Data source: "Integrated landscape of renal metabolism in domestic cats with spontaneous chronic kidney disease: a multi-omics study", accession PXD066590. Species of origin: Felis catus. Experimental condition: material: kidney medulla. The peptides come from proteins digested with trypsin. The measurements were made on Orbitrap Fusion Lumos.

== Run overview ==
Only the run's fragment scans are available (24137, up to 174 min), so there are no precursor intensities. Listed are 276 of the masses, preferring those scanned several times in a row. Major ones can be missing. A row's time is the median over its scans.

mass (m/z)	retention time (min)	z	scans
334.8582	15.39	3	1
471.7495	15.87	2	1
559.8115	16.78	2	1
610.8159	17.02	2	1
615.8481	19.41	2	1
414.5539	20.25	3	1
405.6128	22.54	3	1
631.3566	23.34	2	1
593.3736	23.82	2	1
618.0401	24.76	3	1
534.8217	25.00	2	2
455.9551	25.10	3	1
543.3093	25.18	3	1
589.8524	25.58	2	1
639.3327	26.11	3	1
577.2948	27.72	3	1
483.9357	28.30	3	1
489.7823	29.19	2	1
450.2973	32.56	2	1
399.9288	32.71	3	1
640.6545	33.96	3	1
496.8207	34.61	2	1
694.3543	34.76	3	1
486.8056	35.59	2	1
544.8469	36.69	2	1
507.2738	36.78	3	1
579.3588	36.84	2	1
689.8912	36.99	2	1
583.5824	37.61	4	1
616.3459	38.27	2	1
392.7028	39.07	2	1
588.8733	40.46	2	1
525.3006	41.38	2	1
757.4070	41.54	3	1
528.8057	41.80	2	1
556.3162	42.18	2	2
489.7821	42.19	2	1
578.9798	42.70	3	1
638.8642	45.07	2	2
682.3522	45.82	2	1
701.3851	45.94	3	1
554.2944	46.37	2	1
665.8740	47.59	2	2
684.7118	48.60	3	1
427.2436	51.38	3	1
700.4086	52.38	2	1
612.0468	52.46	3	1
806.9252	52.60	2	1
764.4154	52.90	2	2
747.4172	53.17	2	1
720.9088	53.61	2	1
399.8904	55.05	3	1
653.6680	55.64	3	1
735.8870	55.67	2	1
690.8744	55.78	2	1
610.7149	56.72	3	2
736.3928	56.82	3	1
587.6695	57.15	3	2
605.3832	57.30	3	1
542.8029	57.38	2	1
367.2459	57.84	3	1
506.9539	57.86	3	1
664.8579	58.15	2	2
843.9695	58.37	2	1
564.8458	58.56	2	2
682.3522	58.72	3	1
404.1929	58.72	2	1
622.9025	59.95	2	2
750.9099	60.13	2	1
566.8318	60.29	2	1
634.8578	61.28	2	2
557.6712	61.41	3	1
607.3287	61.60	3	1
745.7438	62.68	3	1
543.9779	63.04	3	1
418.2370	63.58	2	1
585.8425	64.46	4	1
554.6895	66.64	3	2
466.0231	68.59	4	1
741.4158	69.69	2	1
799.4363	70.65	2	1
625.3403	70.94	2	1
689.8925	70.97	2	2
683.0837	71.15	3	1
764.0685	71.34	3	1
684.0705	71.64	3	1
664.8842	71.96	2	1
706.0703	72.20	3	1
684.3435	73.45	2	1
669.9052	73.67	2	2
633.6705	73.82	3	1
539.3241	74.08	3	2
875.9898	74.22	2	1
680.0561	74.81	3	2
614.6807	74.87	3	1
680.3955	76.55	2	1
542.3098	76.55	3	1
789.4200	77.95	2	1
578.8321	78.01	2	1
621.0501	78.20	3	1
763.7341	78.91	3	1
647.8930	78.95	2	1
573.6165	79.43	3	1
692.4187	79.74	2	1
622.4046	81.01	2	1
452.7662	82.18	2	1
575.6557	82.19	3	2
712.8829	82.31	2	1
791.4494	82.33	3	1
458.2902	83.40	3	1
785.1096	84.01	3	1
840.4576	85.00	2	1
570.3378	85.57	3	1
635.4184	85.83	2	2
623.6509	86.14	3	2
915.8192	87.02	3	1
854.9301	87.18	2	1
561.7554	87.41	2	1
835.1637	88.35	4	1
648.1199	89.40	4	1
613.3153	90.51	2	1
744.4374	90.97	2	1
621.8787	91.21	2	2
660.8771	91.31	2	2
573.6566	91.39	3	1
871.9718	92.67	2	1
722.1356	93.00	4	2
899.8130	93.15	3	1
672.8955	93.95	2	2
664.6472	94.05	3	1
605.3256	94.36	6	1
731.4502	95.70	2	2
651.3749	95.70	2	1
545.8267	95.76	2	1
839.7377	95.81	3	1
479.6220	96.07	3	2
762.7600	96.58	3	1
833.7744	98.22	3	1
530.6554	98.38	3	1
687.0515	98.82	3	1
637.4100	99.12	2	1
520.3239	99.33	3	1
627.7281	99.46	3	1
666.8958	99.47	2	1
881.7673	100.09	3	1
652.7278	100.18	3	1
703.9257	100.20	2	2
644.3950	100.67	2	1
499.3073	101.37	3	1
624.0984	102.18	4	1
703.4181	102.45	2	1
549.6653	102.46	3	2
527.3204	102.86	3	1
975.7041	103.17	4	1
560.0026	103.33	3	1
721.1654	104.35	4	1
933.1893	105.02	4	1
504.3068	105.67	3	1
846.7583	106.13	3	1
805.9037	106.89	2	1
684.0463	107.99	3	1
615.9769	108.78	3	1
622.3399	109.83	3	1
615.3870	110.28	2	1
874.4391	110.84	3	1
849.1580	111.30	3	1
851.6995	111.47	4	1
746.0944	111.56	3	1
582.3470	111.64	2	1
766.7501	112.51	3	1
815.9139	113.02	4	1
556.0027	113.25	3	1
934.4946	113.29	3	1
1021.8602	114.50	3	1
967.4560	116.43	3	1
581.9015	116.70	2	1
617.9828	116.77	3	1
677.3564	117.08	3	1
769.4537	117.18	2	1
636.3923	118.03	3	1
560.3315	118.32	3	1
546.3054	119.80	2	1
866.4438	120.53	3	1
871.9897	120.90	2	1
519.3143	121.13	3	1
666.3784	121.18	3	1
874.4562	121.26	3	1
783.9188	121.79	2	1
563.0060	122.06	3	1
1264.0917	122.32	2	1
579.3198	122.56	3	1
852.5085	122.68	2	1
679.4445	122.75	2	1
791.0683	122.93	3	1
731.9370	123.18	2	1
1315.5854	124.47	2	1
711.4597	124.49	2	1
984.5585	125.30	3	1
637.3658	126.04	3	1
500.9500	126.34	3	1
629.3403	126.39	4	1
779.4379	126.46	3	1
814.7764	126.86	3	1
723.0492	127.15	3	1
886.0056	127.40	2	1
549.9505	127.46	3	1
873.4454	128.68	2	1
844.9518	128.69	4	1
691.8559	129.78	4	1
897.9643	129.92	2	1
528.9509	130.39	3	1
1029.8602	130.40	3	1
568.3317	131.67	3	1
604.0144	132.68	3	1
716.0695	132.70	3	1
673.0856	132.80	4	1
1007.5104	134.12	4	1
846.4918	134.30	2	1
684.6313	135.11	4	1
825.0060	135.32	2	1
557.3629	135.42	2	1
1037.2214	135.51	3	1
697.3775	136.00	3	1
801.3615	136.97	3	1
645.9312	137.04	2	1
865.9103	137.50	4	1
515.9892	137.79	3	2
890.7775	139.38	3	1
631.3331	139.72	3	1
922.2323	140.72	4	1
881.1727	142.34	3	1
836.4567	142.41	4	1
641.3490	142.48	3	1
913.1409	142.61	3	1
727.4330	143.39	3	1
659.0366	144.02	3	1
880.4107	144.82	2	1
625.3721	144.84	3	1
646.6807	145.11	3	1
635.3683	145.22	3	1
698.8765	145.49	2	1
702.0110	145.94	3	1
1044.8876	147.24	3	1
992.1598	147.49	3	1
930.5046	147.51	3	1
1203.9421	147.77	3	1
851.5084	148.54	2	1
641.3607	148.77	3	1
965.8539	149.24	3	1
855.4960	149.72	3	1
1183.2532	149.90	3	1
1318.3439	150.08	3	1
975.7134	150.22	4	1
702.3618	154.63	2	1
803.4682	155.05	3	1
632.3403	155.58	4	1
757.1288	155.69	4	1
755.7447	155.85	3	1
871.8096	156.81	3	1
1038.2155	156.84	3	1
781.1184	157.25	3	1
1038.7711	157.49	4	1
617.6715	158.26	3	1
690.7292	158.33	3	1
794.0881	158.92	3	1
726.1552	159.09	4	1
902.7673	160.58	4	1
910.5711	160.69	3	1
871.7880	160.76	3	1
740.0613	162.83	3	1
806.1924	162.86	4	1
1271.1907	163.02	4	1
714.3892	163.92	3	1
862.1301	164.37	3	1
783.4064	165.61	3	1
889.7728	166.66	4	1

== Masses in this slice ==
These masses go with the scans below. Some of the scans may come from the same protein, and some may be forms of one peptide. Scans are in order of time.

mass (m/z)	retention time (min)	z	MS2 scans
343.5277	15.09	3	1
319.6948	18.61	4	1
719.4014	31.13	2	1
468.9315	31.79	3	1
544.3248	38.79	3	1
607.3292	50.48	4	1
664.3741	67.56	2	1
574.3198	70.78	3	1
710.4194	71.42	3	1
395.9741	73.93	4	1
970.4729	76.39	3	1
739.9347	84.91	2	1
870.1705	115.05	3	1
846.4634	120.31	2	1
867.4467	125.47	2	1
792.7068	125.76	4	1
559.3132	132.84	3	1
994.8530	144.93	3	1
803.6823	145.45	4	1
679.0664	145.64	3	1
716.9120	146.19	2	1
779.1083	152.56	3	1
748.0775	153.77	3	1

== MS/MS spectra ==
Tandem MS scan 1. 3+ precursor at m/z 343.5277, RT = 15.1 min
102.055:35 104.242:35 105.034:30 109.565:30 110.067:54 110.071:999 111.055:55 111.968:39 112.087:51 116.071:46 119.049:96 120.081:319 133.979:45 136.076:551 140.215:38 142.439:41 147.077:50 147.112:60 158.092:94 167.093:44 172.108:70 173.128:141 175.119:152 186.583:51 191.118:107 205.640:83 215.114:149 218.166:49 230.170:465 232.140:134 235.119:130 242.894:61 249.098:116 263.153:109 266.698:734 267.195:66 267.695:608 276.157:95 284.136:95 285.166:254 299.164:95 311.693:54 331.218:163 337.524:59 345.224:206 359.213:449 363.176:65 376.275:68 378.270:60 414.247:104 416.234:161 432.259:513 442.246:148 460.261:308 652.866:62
Ion assignments: 175.119 y1+, 232.140 y2+, 345.224 y3+, 432.259 y4+, 285.166 y5++, 359.213 b1+, 460.261 b2+, 299.164 b3++, 158.092 y1-NH3+, 215.114 y2-NH3+, 414.247 y4-H2O+, 276.157 y5-H2O++, 442.246 b2-H2O+, 331.218 a1+, 337.524 precursor-H2O+++, 102.055 immonium E, 110.071 immonium H, 112.087 immonium R-NH3, 230.170 tag ion
Suggested sequence: (+229.16)-ETHSIGR, probability 99%

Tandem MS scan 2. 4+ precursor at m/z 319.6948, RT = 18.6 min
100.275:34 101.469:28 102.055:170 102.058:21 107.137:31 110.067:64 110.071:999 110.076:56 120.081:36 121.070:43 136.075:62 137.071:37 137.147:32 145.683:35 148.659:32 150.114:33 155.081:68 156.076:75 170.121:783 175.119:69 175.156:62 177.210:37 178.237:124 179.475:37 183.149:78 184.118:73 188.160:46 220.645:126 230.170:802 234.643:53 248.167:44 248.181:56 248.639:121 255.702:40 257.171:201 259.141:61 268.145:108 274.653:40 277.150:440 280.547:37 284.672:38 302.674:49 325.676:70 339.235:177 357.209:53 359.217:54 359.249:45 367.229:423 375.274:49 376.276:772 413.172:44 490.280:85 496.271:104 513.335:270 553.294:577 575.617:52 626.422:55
Ion assignments: 376.276 y1+, 513.335 y2+, 257.171 y2++, 626.422 y3+, 367.229 b1+, 184.118 b1++, 496.271 b2+, 248.639 b2++, 553.294 b3+, 277.150 b3++, 325.676 b4++, 359.249 y1-NH3+, 268.145 b3-H2O++, 339.235 a1+, 155.081 internal GP, 102.055 immonium E, 110.071 immonium H, 230.170 tag ion
Suggested sequence: (+229.16)-HEGPLHK(+229.16), probability 99%

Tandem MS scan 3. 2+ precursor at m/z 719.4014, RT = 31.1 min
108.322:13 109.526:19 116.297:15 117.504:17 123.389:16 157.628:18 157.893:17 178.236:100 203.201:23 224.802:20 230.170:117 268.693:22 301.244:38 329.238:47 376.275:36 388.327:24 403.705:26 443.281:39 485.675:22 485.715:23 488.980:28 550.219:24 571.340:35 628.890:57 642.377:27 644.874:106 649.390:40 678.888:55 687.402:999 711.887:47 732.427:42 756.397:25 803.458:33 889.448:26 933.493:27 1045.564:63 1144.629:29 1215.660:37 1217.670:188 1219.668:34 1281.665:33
Ion assignments: 376.275 y1+, 649.390 y3+, 329.238 b1+, 443.281 b2+, 571.340 b3+, 642.377 b4+, 732.427 y4-CH4SO+, 803.458 y5-CH4SO+, 1045.564 y7-CH4SO+, 301.244 a1+, 687.402 precursor-CH4SO++, 230.170 tag ion
Suggested sequence: (+229.16)-VNQAM(+15.99)C(+57.02)LK(+229.16), probability 90%

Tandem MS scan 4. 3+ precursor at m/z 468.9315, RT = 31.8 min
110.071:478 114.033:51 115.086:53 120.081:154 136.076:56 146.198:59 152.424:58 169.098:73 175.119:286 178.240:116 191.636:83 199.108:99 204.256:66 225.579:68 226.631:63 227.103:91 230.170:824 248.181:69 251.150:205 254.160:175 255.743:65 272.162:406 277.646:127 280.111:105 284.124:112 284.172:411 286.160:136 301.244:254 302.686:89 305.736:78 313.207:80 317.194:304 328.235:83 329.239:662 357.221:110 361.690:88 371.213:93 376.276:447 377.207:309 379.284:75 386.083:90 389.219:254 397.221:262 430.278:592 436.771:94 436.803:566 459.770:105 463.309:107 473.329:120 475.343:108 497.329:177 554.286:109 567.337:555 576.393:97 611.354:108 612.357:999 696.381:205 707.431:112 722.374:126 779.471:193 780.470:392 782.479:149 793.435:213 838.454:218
Ion assignments: 175.119 y1+, 317.194 y3+, 430.278 y4+, 567.337 y5+, 284.172 y5++, 696.381 y6+, 793.435 y7+, 397.221 y7++, 329.239 b1+, 497.329 b3+, 612.357 b4+, 838.454 b6+, 301.244 a1+, 169.098 internal PA, 199.108 internal PE-CO, 227.103 internal PE, 251.150 internal HL, 284.124 internal PAD, 110.071 immonium H, 230.170 tag ion
Suggested sequence: (+229.16)-VPADPEHLAAR, probability 99%

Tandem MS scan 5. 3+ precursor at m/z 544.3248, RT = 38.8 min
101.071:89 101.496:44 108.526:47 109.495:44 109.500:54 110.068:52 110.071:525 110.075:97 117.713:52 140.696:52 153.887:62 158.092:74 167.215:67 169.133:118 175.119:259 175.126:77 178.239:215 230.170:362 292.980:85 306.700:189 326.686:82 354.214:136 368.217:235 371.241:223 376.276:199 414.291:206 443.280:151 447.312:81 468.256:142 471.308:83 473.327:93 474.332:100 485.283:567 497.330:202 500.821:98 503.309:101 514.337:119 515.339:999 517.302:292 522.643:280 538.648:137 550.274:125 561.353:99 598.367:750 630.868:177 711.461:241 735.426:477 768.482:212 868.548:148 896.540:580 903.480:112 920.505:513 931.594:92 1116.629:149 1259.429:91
Ion assignments: 175.119 y1+, 371.241 y3+, 485.283 y4+, 598.367 y5+, 735.426 y6+, 368.217 y6++, 920.505 y8+, 1116.629 y10+, 414.291 b2+, 515.339 b3+, 711.461 b5+, 768.482 b6+, 896.540 b7+, 517.302 b8++, 630.868 b10++, 158.092 y1-NH3+, 354.214 y3-NH3+, 468.256 y4-NH3+, 903.480 y8-NH3+, 497.330 b3-H2O+, 868.548 a7+, 538.648 precursor-NH3+++, 101.071 immonium Q, 110.071 immonium H, 230.170 tag ion
Suggested sequence: (+229.16)-ALTPVGQHLNPVR, probability 99%

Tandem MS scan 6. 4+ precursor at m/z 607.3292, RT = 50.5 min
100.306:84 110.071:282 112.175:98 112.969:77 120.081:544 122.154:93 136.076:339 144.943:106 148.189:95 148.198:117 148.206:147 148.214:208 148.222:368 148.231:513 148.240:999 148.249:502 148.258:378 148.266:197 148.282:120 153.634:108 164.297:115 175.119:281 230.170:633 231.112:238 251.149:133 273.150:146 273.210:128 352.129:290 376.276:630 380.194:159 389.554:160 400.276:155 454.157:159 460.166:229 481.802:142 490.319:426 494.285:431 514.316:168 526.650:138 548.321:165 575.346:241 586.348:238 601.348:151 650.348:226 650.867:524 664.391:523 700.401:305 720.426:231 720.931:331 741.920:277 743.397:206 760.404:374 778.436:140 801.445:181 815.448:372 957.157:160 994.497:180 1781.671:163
Ion assignments: 376.276 y1+, 490.319 y2+, 650.348 y3+, 400.276 b2+, 514.316 b3+, 586.348 b7++, 650.867 b8++, 700.401 b9++, 815.448 b11++, 741.920 b10-H2O++, 273.210 a1+, 120.081 immonium F, 230.170 tag ion
Suggested sequence: (+229.16)-AVNDQGK(+229.16)EVTEFC(+57.02)NK(+229.16), probability 99%

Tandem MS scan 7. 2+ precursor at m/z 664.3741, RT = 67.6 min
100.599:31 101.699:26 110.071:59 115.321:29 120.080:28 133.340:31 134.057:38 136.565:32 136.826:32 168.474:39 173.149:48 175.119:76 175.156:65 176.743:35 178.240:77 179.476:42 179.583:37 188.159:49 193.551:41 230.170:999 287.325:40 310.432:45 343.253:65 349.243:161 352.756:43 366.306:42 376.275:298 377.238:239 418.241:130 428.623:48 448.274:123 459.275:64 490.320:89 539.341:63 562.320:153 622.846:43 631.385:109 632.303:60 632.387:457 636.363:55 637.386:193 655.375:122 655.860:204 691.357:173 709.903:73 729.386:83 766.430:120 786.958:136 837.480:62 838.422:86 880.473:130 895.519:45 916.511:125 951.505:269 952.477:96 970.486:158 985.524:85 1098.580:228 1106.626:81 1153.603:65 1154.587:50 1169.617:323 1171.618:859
Ion assignments: 376.275 y1+, 490.320 y2+, 637.386 y3+, 766.430 y4+, 880.473 y5+, 951.505 y6+, 377.238 b1+, 448.274 b2+, 562.320 b3+, 691.357 b4+, 838.422 b5+, 952.477 b6+, 349.243 a1+, 655.375 precursor-H2O++, 655.860 precursor-NH3++, 120.080 immonium F, 230.170 tag ion
Suggested sequence: (+229.16)-FANEFNK(+229.16), probability 99%

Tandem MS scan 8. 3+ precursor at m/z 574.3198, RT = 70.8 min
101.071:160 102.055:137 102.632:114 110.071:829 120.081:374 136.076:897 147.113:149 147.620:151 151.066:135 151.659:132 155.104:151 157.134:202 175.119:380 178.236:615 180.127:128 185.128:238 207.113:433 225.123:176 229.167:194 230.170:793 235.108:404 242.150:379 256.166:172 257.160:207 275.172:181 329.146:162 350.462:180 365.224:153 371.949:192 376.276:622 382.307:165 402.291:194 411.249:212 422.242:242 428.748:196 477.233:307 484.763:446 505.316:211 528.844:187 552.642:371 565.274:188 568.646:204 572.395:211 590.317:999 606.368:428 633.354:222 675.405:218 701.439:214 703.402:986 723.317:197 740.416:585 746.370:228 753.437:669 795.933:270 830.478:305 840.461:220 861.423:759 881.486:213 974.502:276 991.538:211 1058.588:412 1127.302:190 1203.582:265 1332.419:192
Ion assignments: 376.276 y1+, 505.316 y2+, 606.368 y3+, 753.437 y4+, 881.486 y5+, 477.233 b2+, 590.317 b3+, 703.402 b4+, 840.461 b5+, 484.763 b6++, 180.127 y1-NH3++, 675.405 a4+, 568.646 precursor-NH3+++, 101.071 immonium Q, 102.055 immonium E, 110.071 immonium H, 120.081 immonium F, 230.170 tag ion
Suggested sequence: (+229.16)-SC(+57.02)LLHQFTEK(+229.16), probability 99%

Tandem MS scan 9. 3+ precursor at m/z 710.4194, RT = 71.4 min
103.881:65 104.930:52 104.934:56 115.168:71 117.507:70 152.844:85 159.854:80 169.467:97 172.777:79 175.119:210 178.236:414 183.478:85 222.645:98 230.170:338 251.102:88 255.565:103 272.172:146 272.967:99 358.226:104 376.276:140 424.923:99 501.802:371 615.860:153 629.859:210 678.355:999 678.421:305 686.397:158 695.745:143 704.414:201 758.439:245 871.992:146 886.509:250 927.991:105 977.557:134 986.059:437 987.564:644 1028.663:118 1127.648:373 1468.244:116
Ion assignments: 175.119 y1+, 758.439 y7+, 1127.648 y11+, 886.509 y15++, 358.226 b1+, 501.802 b5++, 629.859 b8++, 686.397 b9++, 871.992 b13++, 704.414 precursor-H2O+++, 230.170 tag ion
Suggested sequence: (+229.16)-QATK(+229.16)DAGQISGLNVLR, probability 90%

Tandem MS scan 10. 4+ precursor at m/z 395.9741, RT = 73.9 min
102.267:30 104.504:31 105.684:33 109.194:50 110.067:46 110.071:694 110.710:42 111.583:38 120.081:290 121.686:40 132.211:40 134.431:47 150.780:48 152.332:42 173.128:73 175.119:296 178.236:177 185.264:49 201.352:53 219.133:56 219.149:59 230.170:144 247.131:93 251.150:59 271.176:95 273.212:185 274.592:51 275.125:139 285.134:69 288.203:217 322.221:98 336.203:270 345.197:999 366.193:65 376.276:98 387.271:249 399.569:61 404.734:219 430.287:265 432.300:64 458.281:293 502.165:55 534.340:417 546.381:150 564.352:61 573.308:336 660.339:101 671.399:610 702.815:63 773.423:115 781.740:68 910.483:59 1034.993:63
Ion assignments: 175.119 y1+, 288.203 y2+, 387.271 y3+, 534.340 y4+, 671.399 y5+, 336.203 y5++, 404.734 y6++, 345.197 b1+, 458.281 b2+, 573.308 b3+, 660.339 b4+, 773.423 b5+, 910.483 b6+, 271.176 y2-NH3+, 430.287 a2+, 247.131 internal HH-CO, 251.150 internal LH, 275.125 internal HH, 285.134 internal HF, 110.071 immonium H, 120.081 immonium F, 230.170 tag ion
Suggested sequence: (+229.16)-DLDSLHHFVLR, probability 99%

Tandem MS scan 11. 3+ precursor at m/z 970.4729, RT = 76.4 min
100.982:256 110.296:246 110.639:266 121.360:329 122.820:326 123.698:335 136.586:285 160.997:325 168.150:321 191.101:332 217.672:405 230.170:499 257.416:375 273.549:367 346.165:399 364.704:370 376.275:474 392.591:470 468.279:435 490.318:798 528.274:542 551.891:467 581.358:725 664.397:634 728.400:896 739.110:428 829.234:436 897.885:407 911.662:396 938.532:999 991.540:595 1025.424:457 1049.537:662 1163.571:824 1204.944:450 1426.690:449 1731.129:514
Ion assignments: 376.275 y1+, 490.318 y2+, 1049.537 y7+, 1163.571 y8+, 468.279 b2+, 581.358 b3+, 728.400 b4+, 364.704 b4++, 528.274 b7++, 664.397 b4-CH4SO+, 991.540 b7-CH4SO+, 230.170 tag ion
Suggested sequence: (+229.16)-THIM(+15.99)PTEFSSC(+57.02)PLNSDEEVNK(+229.16), probability 90%

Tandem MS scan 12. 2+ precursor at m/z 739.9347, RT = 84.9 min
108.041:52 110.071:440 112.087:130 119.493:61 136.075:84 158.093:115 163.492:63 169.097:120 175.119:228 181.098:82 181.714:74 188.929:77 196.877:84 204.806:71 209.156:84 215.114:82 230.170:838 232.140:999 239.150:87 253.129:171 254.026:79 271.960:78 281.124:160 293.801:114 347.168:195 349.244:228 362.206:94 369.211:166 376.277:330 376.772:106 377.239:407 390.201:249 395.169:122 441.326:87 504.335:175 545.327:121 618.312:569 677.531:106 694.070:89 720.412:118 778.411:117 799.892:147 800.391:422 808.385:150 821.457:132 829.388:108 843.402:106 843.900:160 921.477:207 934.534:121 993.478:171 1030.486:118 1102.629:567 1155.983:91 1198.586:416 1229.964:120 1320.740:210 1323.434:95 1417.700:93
Ion assignments: 376.277 y1+, 504.335 y2+, 720.412 y4+, 821.457 y5+, 934.534 y6+, 1102.629 y8+, 377.239 b1+, 545.327 b3+, 349.244 a1+, 230.170 tag ion
Suggested sequence: (+229.16)-FPALTSEQK(+229.16), probability 99%

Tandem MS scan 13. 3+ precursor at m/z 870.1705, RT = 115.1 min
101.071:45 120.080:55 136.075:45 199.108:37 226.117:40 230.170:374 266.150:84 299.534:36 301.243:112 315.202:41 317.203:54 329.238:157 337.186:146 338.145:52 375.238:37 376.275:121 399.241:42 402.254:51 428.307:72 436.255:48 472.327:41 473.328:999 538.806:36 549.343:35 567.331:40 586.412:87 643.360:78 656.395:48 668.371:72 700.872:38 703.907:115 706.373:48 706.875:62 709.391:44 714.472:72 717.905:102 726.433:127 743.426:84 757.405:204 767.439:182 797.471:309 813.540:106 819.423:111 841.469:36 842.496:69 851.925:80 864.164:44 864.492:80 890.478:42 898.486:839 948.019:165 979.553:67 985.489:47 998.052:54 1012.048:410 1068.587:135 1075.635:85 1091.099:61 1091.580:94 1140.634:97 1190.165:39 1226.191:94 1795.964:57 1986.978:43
Ion assignments: 376.275 y1+, 473.328 y2+, 586.412 y3+, 714.472 y4+, 813.540 y5+, 1075.635 y7+, 1091.099 y17++, 1140.634 y18++, 329.238 b1+, 428.307 b2+, 656.395 b4+, 743.426 b5+, 668.371 b10++, 717.905 b11++, 767.439 b12++, 1795.964 b14+, 898.486 b14++, 948.019 b15++, 1012.048 b16++, 1068.587 b17++, 979.553 b7-NH3+, 538.806 b8-NH3++, 709.391 b11-NH3++, 301.243 a1+, 864.164 precursor-H2O+++, 864.492 precursor-NH3+++, 226.117 internal PQ, 101.071 immonium Q, 120.080 immonium F, 230.170 tag ion
Suggested sequence: (+229.16)-VVNNSPRPQNVVFDVQIPK(+229.16), probability 99%

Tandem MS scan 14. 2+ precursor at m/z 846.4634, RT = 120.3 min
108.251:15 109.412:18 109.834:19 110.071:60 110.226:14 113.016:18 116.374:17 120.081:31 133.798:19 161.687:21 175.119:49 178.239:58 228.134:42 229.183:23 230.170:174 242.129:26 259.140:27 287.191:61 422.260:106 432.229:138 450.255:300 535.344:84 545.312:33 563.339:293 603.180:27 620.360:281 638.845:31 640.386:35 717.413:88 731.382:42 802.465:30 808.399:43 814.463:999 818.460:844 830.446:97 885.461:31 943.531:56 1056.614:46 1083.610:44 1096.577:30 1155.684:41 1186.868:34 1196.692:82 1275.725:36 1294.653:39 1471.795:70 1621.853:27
Ion assignments: 175.119 y1+, 432.229 b2+, 545.312 b3+, 731.382 b5+, 830.446 b6+, 943.531 b7+, 1056.614 b8+, 1155.684 b9+, 259.140 y2-NH3+, 1083.610 y11-CH4SO+, 1196.692 y12-CH4SO+, 814.463 precursor-CH4SO++, 230.170 tag ion
Suggested sequence: (+229.16)-SDIGEVILVGGM(+15.99)TR, probability 90%

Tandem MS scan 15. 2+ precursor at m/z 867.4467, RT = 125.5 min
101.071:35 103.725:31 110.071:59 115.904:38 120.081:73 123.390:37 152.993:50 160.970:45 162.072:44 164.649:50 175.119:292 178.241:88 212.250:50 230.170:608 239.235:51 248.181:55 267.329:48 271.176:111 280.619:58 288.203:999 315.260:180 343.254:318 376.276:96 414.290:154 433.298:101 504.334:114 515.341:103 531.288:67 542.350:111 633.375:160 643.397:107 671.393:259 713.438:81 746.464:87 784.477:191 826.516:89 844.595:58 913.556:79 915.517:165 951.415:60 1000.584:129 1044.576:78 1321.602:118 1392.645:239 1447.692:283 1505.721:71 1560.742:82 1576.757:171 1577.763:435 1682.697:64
Ion assignments: 175.119 y1+, 288.203 y2+, 531.288 y5+, 343.254 b1+, 414.290 b2+, 542.350 b3+, 671.393 b4+, 784.477 b5+, 915.517 b6+, 271.176 y2-NH3+, 315.260 a1+, 643.397 a4+, 101.071 immonium Q, 230.170 tag ion
Suggested sequence: (+229.16)-LAQELMQC(+57.02)GADLR, probability 99%

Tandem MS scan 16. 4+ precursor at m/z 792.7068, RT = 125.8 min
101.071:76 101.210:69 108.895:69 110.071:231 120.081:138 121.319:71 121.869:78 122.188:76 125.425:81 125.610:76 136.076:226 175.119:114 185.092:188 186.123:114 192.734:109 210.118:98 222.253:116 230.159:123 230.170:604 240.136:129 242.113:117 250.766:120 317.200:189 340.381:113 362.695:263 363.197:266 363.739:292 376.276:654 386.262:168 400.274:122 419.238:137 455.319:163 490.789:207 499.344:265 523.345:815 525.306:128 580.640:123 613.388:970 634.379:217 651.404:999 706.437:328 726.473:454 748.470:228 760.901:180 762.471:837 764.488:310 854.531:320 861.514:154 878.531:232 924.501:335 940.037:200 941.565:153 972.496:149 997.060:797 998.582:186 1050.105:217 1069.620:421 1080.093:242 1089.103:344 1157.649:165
Ion assignments: 376.276 y1+, 523.345 y2+, 651.404 y3+, 764.488 y4+, 878.531 y5+, 1050.105 y14++, 1157.649 y17++, 400.274 b2+, 499.344 b3+, 613.388 b4+, 726.473 b5+, 854.531 b6+, 941.565 b7+, 998.582 b8+, 1069.620 b9+, 762.471 b11++, 940.037 b14++, 997.060 b15++, 1089.103 b17++, 634.379 y3-NH3+, 1080.093 b17-H2O++, 185.092 internal PS, 455.319 internal PK(+229.16), 525.306 internal PSLNI, 924.501 internal PK(+229.16)PEEN, 101.071 immonium Q, 120.081 immonium F, 230.170 tag ion
Suggested sequence: (+229.16)-GLVNLQSGAPK(+229.16)PEENPSLNIQFK(+229.16), probability 99%

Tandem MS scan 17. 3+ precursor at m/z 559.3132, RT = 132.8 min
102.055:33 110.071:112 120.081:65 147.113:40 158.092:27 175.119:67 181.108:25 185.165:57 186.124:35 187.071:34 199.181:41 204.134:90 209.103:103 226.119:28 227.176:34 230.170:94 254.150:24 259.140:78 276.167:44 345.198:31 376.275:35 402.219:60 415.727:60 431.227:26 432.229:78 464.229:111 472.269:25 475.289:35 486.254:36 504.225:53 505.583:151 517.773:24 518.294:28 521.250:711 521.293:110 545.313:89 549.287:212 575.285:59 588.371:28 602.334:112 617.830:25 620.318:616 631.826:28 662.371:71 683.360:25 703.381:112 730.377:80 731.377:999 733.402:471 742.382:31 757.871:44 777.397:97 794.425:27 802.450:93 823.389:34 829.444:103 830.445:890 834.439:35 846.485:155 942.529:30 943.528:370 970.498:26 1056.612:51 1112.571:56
Compared with scan 14, the neutral mass is about 15.99 Da lighter. Shared peaks include scan 14's b2+, b3+, b5+, b6+, b7+, b8+ and y1+.
Ion assignments: 175.119 y1+, 276.167 y2+, 464.229 y4+, 521.250 y5+, 620.318 y6+, 733.402 y7+, 846.485 y8+, 432.229 b2+, 545.313 b3+, 602.334 b4+, 731.377 b5+, 830.445 b6+, 943.528 b7+, 1056.612 b8+, 158.092 y1-NH3+, 259.140 y2-NH3+, 504.225 y5-NH3+, 703.381 a5+, 802.450 a6+, 187.071 internal GE, 199.181 internal IL-CO, 227.176 internal IL, 102.055 immonium E, 230.170 tag ion
Suggested sequence: (+229.16)-SDIGEVILVGGMTR, probability 99%

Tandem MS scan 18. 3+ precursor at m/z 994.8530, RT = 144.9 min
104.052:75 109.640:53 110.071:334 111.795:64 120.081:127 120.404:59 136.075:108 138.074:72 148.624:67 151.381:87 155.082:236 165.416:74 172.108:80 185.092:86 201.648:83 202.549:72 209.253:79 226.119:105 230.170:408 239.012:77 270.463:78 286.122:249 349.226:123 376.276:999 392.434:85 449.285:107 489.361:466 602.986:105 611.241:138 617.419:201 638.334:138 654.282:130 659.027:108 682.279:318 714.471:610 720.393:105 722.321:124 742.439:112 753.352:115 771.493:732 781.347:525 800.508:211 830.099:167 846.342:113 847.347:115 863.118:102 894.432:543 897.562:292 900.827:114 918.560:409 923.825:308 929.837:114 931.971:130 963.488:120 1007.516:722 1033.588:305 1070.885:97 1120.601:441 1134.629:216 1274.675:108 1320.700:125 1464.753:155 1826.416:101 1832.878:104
Ion assignments: 376.276 y1+, 489.361 y2+, 617.419 y3+, 714.471 y4+, 771.493 y5+, 918.560 y6+, 1033.588 y7+, 1134.629 y8+, 1320.700 y10+, 1464.753 y12+, 931.971 y16++, 611.241 b6+, 682.279 b7+, 781.347 b8+, 894.432 b9+, 1007.516 b10+, 1120.601 b11+, 1274.675 b13+, 349.226 y4-NH3++, 654.282 a7+, 753.352 a8+, 155.082 internal PG, 226.119 internal PQ, 286.122 internal PGM, 104.052 immonium M, 110.071 immonium H, 120.081 immonium F, 230.170 tag ion
Suggested sequence: TGEGEHAVLLLPGMLGSGETDFGPQIK(+229.16), probability 99%

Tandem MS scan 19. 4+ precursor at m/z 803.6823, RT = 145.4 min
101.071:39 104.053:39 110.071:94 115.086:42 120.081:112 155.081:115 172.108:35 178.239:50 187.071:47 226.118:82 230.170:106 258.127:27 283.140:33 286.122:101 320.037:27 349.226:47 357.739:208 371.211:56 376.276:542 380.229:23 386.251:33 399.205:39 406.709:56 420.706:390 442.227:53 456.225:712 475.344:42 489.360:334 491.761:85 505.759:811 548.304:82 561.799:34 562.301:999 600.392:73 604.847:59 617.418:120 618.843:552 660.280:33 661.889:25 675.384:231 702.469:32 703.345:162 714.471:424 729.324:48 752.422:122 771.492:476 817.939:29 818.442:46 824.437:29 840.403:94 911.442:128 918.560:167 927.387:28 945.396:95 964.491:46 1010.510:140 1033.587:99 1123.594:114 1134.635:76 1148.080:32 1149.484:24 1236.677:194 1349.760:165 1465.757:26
Relative to scan 18, this peptide measures about 229.16 Da heavier. Shared peaks include that scan's y1+, y2+, y3+, y4+, y5+, y6+, y7+ and y8+. Moved by the same mass: that scan's b6+ to 840.403, b7+ to 911.442, b8+ to 1010.510, b9+ to 1123.594, b10+ to 1236.677.
Ion assignments: 376.276 y1+, 489.360 y2+, 617.418 y3+, 714.471 y4+, 357.739 y4++, 771.492 y5+, 386.251 y5++, 918.560 y6+, 1033.587 y7+, 1134.635 y8+, 703.345 b5+, 840.403 b6+, 420.706 b6++, 911.442 b7+, 456.225 b7++, 1010.510 b8+, 505.759 b8++, 1123.594 b9+, 562.301 b9++, 1236.677 b10+, 618.843 b10++, 1349.760 b11+, 675.384 b11++, 752.422 b13++, 817.939 b14++, 600.392 y3-NH3+, 349.226 y4-NH3++, 155.081 internal PG, 187.071 internal GE, 226.118 internal PQ, 283.140 internal GPQ, 286.122 internal PGM, 399.205 internal LPGM, 101.071 immonium Q, 104.053 immonium M, 110.071 immonium H, 120.081 immonium F, 230.170 tag ion, 818.442 b14++ isotope
Suggested sequence: (+229.16)-TGEGEHAVLLLPGMLGSGETDFGPQIK(+229.16), probability 99%

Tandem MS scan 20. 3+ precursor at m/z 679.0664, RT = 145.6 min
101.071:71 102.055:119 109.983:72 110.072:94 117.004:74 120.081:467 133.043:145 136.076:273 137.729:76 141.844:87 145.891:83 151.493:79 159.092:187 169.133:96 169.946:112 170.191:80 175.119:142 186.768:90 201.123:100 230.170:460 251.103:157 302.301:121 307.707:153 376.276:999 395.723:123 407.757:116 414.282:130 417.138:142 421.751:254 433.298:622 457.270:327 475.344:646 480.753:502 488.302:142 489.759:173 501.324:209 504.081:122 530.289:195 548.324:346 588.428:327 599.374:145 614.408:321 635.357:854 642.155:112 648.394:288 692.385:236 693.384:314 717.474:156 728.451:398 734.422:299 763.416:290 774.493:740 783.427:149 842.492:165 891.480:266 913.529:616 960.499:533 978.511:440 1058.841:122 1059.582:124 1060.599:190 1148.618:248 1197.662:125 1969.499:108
Ion assignments: 376.276 y1+, 433.298 y2+, 548.324 y3+, 635.357 y4+, 734.422 y5+, 501.324 b3+, 614.408 b4+, 728.451 b5+, 842.492 b6+, 913.529 b7+, 1060.599 b8+, 101.071 immonium Q, 120.081 immonium F, 230.170 tag ion
Suggested sequence: (+229.16)-ASLINNAFQLVSN(+0.98)GK(+229.16), probability 90%

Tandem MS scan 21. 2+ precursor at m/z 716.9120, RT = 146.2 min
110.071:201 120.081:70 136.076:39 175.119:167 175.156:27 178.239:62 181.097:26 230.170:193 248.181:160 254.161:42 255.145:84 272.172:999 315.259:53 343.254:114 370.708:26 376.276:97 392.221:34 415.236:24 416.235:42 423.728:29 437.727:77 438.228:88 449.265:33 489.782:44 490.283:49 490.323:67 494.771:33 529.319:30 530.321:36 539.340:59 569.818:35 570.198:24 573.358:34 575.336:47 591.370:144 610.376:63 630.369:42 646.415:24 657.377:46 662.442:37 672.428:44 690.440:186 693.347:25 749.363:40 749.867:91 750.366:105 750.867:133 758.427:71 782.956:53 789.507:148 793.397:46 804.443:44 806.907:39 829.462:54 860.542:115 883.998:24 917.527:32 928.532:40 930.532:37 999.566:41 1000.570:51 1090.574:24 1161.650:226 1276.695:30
Ion assignments: 175.119 y1+, 272.172 y2+, 1090.574 y9+, 343.254 b1+, 490.323 b2+, 591.370 b3+, 690.440 b4+, 789.507 b5+, 860.542 b6+, 1161.650 b8+, 254.161 y2-H2O+, 255.145 y2-NH3+, 573.358 b3-H2O+, 672.428 b4-H2O+, 315.259 a1+, 662.442 a4+, 120.081 immonium F, 230.170 tag ion
Suggested sequence: (+229.16)-LFTVVAWDPR, probability 99%

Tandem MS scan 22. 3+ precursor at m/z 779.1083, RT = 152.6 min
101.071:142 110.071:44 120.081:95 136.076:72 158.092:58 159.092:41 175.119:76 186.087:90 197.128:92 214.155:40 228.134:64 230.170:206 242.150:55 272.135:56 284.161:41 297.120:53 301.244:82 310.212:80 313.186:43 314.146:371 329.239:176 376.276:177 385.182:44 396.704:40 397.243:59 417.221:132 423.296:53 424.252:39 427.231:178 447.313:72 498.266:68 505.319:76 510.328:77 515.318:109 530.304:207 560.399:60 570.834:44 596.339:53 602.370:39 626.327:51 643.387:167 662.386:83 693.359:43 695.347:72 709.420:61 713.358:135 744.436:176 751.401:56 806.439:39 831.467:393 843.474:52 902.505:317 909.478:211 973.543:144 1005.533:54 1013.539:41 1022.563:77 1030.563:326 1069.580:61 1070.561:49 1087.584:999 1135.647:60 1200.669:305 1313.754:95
Ion assignments: 175.119 y1+, 417.221 y3+, 530.304 y4+, 643.387 y5+, 744.436 y6+, 831.467 y7+, 902.505 y8+, 973.543 y9+, 1030.563 y10+, 1087.584 y11+, 1200.669 y12+, 1313.754 y13+, 186.087 b2+, 314.146 b3+, 427.231 b4+, 498.266 b5+, 626.327 b6+, 713.358 b7+, 909.478 b9+, 1022.563 b10+, 1135.647 b11+, 272.135 y2-NH3+, 1013.539 y10-NH3+, 1069.580 y11-H2O+, 1070.561 y11-NH3+, 297.120 b3-NH3+, 695.347 b7-H2O+, 1005.533 b10-NH3+, 158.092 a2+, 197.128 internal PV, 214.155 internal QI-CO, 228.134 internal LGG, 242.150 internal QI, 284.161 internal SPV, 310.212 internal PVL, 313.186 internal AQI, 397.243 internal SPVL, 423.296 internal PVLL, 101.071 immonium Q
Suggested sequence: NAQIAQSPVLLLGGAASTLLQNR, probability 99%

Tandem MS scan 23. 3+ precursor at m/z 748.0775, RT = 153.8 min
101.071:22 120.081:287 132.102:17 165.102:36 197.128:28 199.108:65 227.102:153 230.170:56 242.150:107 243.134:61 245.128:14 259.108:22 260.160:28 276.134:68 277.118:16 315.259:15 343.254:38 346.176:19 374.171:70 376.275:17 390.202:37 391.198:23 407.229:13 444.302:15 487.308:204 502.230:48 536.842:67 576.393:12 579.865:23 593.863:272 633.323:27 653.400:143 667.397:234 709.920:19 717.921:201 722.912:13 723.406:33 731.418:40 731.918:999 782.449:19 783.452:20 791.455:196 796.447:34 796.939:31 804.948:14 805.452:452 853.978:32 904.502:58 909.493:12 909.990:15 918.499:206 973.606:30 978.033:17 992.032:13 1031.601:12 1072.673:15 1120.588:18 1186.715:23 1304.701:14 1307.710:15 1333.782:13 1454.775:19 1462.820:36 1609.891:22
Ion assignments: 132.102 y1+, 260.160 y2+, 407.229 y3+, 633.323 y5+, 343.254 b1+, 444.302 b2+, 973.606 b5+, 487.308 b5++, 1072.673 b6+, 536.842 b6++, 1186.715 b7+, 593.863 b7++, 1333.782 b8+, 667.397 b8++, 1462.820 b9+, 731.918 b9++, 1609.891 b10+, 805.452 b10++, 853.978 b11++, 918.499 b12++, 992.032 b13++, 242.150 y2-H2O+, 243.134 y2-NH3+, 390.202 y3-NH3+, 722.912 b9-H2O++, 723.406 b9-NH3++, 796.447 b10-H2O++, 796.939 b10-NH3++, 909.493 b12-H2O++, 909.990 b12-NH3++, 315.259 a1+, 199.108 internal PE-CO, 227.102 internal PE, 245.128 internal FP, 259.108 internal FE-H2O, 276.134 internal FQ, 277.118 internal FE, 374.171 internal EFP, 502.230 internal PEFQ, 101.071 immonium Q, 120.081 immonium F, 230.170 tag ion
Suggested sequence: (+229.16)-LTGK(+229.16)DVNFEFPEFQL, probability 99%

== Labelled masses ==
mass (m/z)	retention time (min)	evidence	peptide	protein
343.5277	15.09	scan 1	(+229.16)-ETHSIGR	CD1H11orf54
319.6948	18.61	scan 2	(+229.16)-HEGPLHK(+229.16)	ACE2
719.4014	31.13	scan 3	(+229.16)-VNQAM(+15.99)C(+57.02)LK(+229.16)	CRYL1
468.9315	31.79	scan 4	(+229.16)-VPADPEHLAAR	CRYL1
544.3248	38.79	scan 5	(+229.16)-ALTPVGQHLNPVR	ILVBL
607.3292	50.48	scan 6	(+229.16)-AVNDQGK(+229.16)EVTEFC(+57.02)NK(+229.16)	PTGES2
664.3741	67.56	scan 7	(+229.16)-FANEFNK(+229.16)	BPHL
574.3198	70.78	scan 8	(+229.16)-SC(+57.02)LLHQFTEK(+229.16)	Ras-related protein Rab-14 (A0ABI7X389)
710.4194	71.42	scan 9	(+229.16)-QATK(+229.16)DAGQISGLNVLR	HSPA9
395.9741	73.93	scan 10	(+229.16)-DLDSLHHFVLR	TXNDC5
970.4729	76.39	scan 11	(+229.16)-THIM(+15.99)PTEFSSC(+57.02)PLNSDEEVNK(+229.16)	CD1H11orf54
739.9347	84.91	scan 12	(+229.16)-FPALTSEQK(+229.16)	ALDOB
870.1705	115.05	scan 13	(+229.16)-VVNNSPRPQNVVFDVQIPK(+229.16)	ITIH2
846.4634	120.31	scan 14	(+229.16)-SDIGEVILVGGM(+15.99)TR	HSPA9
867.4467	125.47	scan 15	(+229.16)-LAQELMQC(+57.02)GADLR	UPP1
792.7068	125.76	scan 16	(+229.16)-GLVNLQSGAPK(+229.16)PEENPSLNIQFK(+229.16)	AP3M1
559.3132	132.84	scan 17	(+229.16)-SDIGEVILVGGMTR	HSPA9
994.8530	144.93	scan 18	TGEGEHAVLLLPGMLGSGETDFGPQIK(+229.16)	BPHL
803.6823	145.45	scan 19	(+229.16)-TGEGEHAVLLLPGMLGSGETDFGPQIK(+229.16)	BPHL
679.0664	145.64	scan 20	(+229.16)-ASLINNAFQLVSN(+0.98)GK(+229.16)	ERAP1
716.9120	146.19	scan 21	(+229.16)-LFTVVAWDPR	BPHL
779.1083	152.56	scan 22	NAQIAQSPVLLLGGAASTLLQNR	ILVBL
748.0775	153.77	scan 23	(+229.16)-LTGK(+229.16)DVNFEFPEFQL	RPS7

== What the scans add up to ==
- Scans 1 and 11: 2 peptides of Chromosome 11 open reading frame 54 (CD1H11orf54, A0ABI7XIT2). These scans cover residues 199-219 and 291-297 of its 298 residues.
- Scans 3 and 4: 2 peptides of L-gulonate 3-dehydrogenase (CRYL1, A0ABI7YSW0). These scans cover residues 280-298 of its 319 residues.
- Scans 5 and 22: 2 peptides of 2-hydroxyacyl-CoA lyase 2 (ILVBL, A0ABI7ZVR3). These scans cover residues 152-174 and 498-510 of its 692 residues.
- Scans 7, 18, 19 and 21: 3 peptides of AB hydrolase-1 domain-containing protein (BPHL, A0ABI7ZMW6). These scans cover residues 56-82, 88-97 and 278-284 of its 291 residues.
- Scans 9, 14 and 17: 2 peptides of Stress-70 protein, mitochondrial (HSPA9, A0ABI7Z9Y6). These scans cover residues 203-218 and 378-391 of its 679 residues.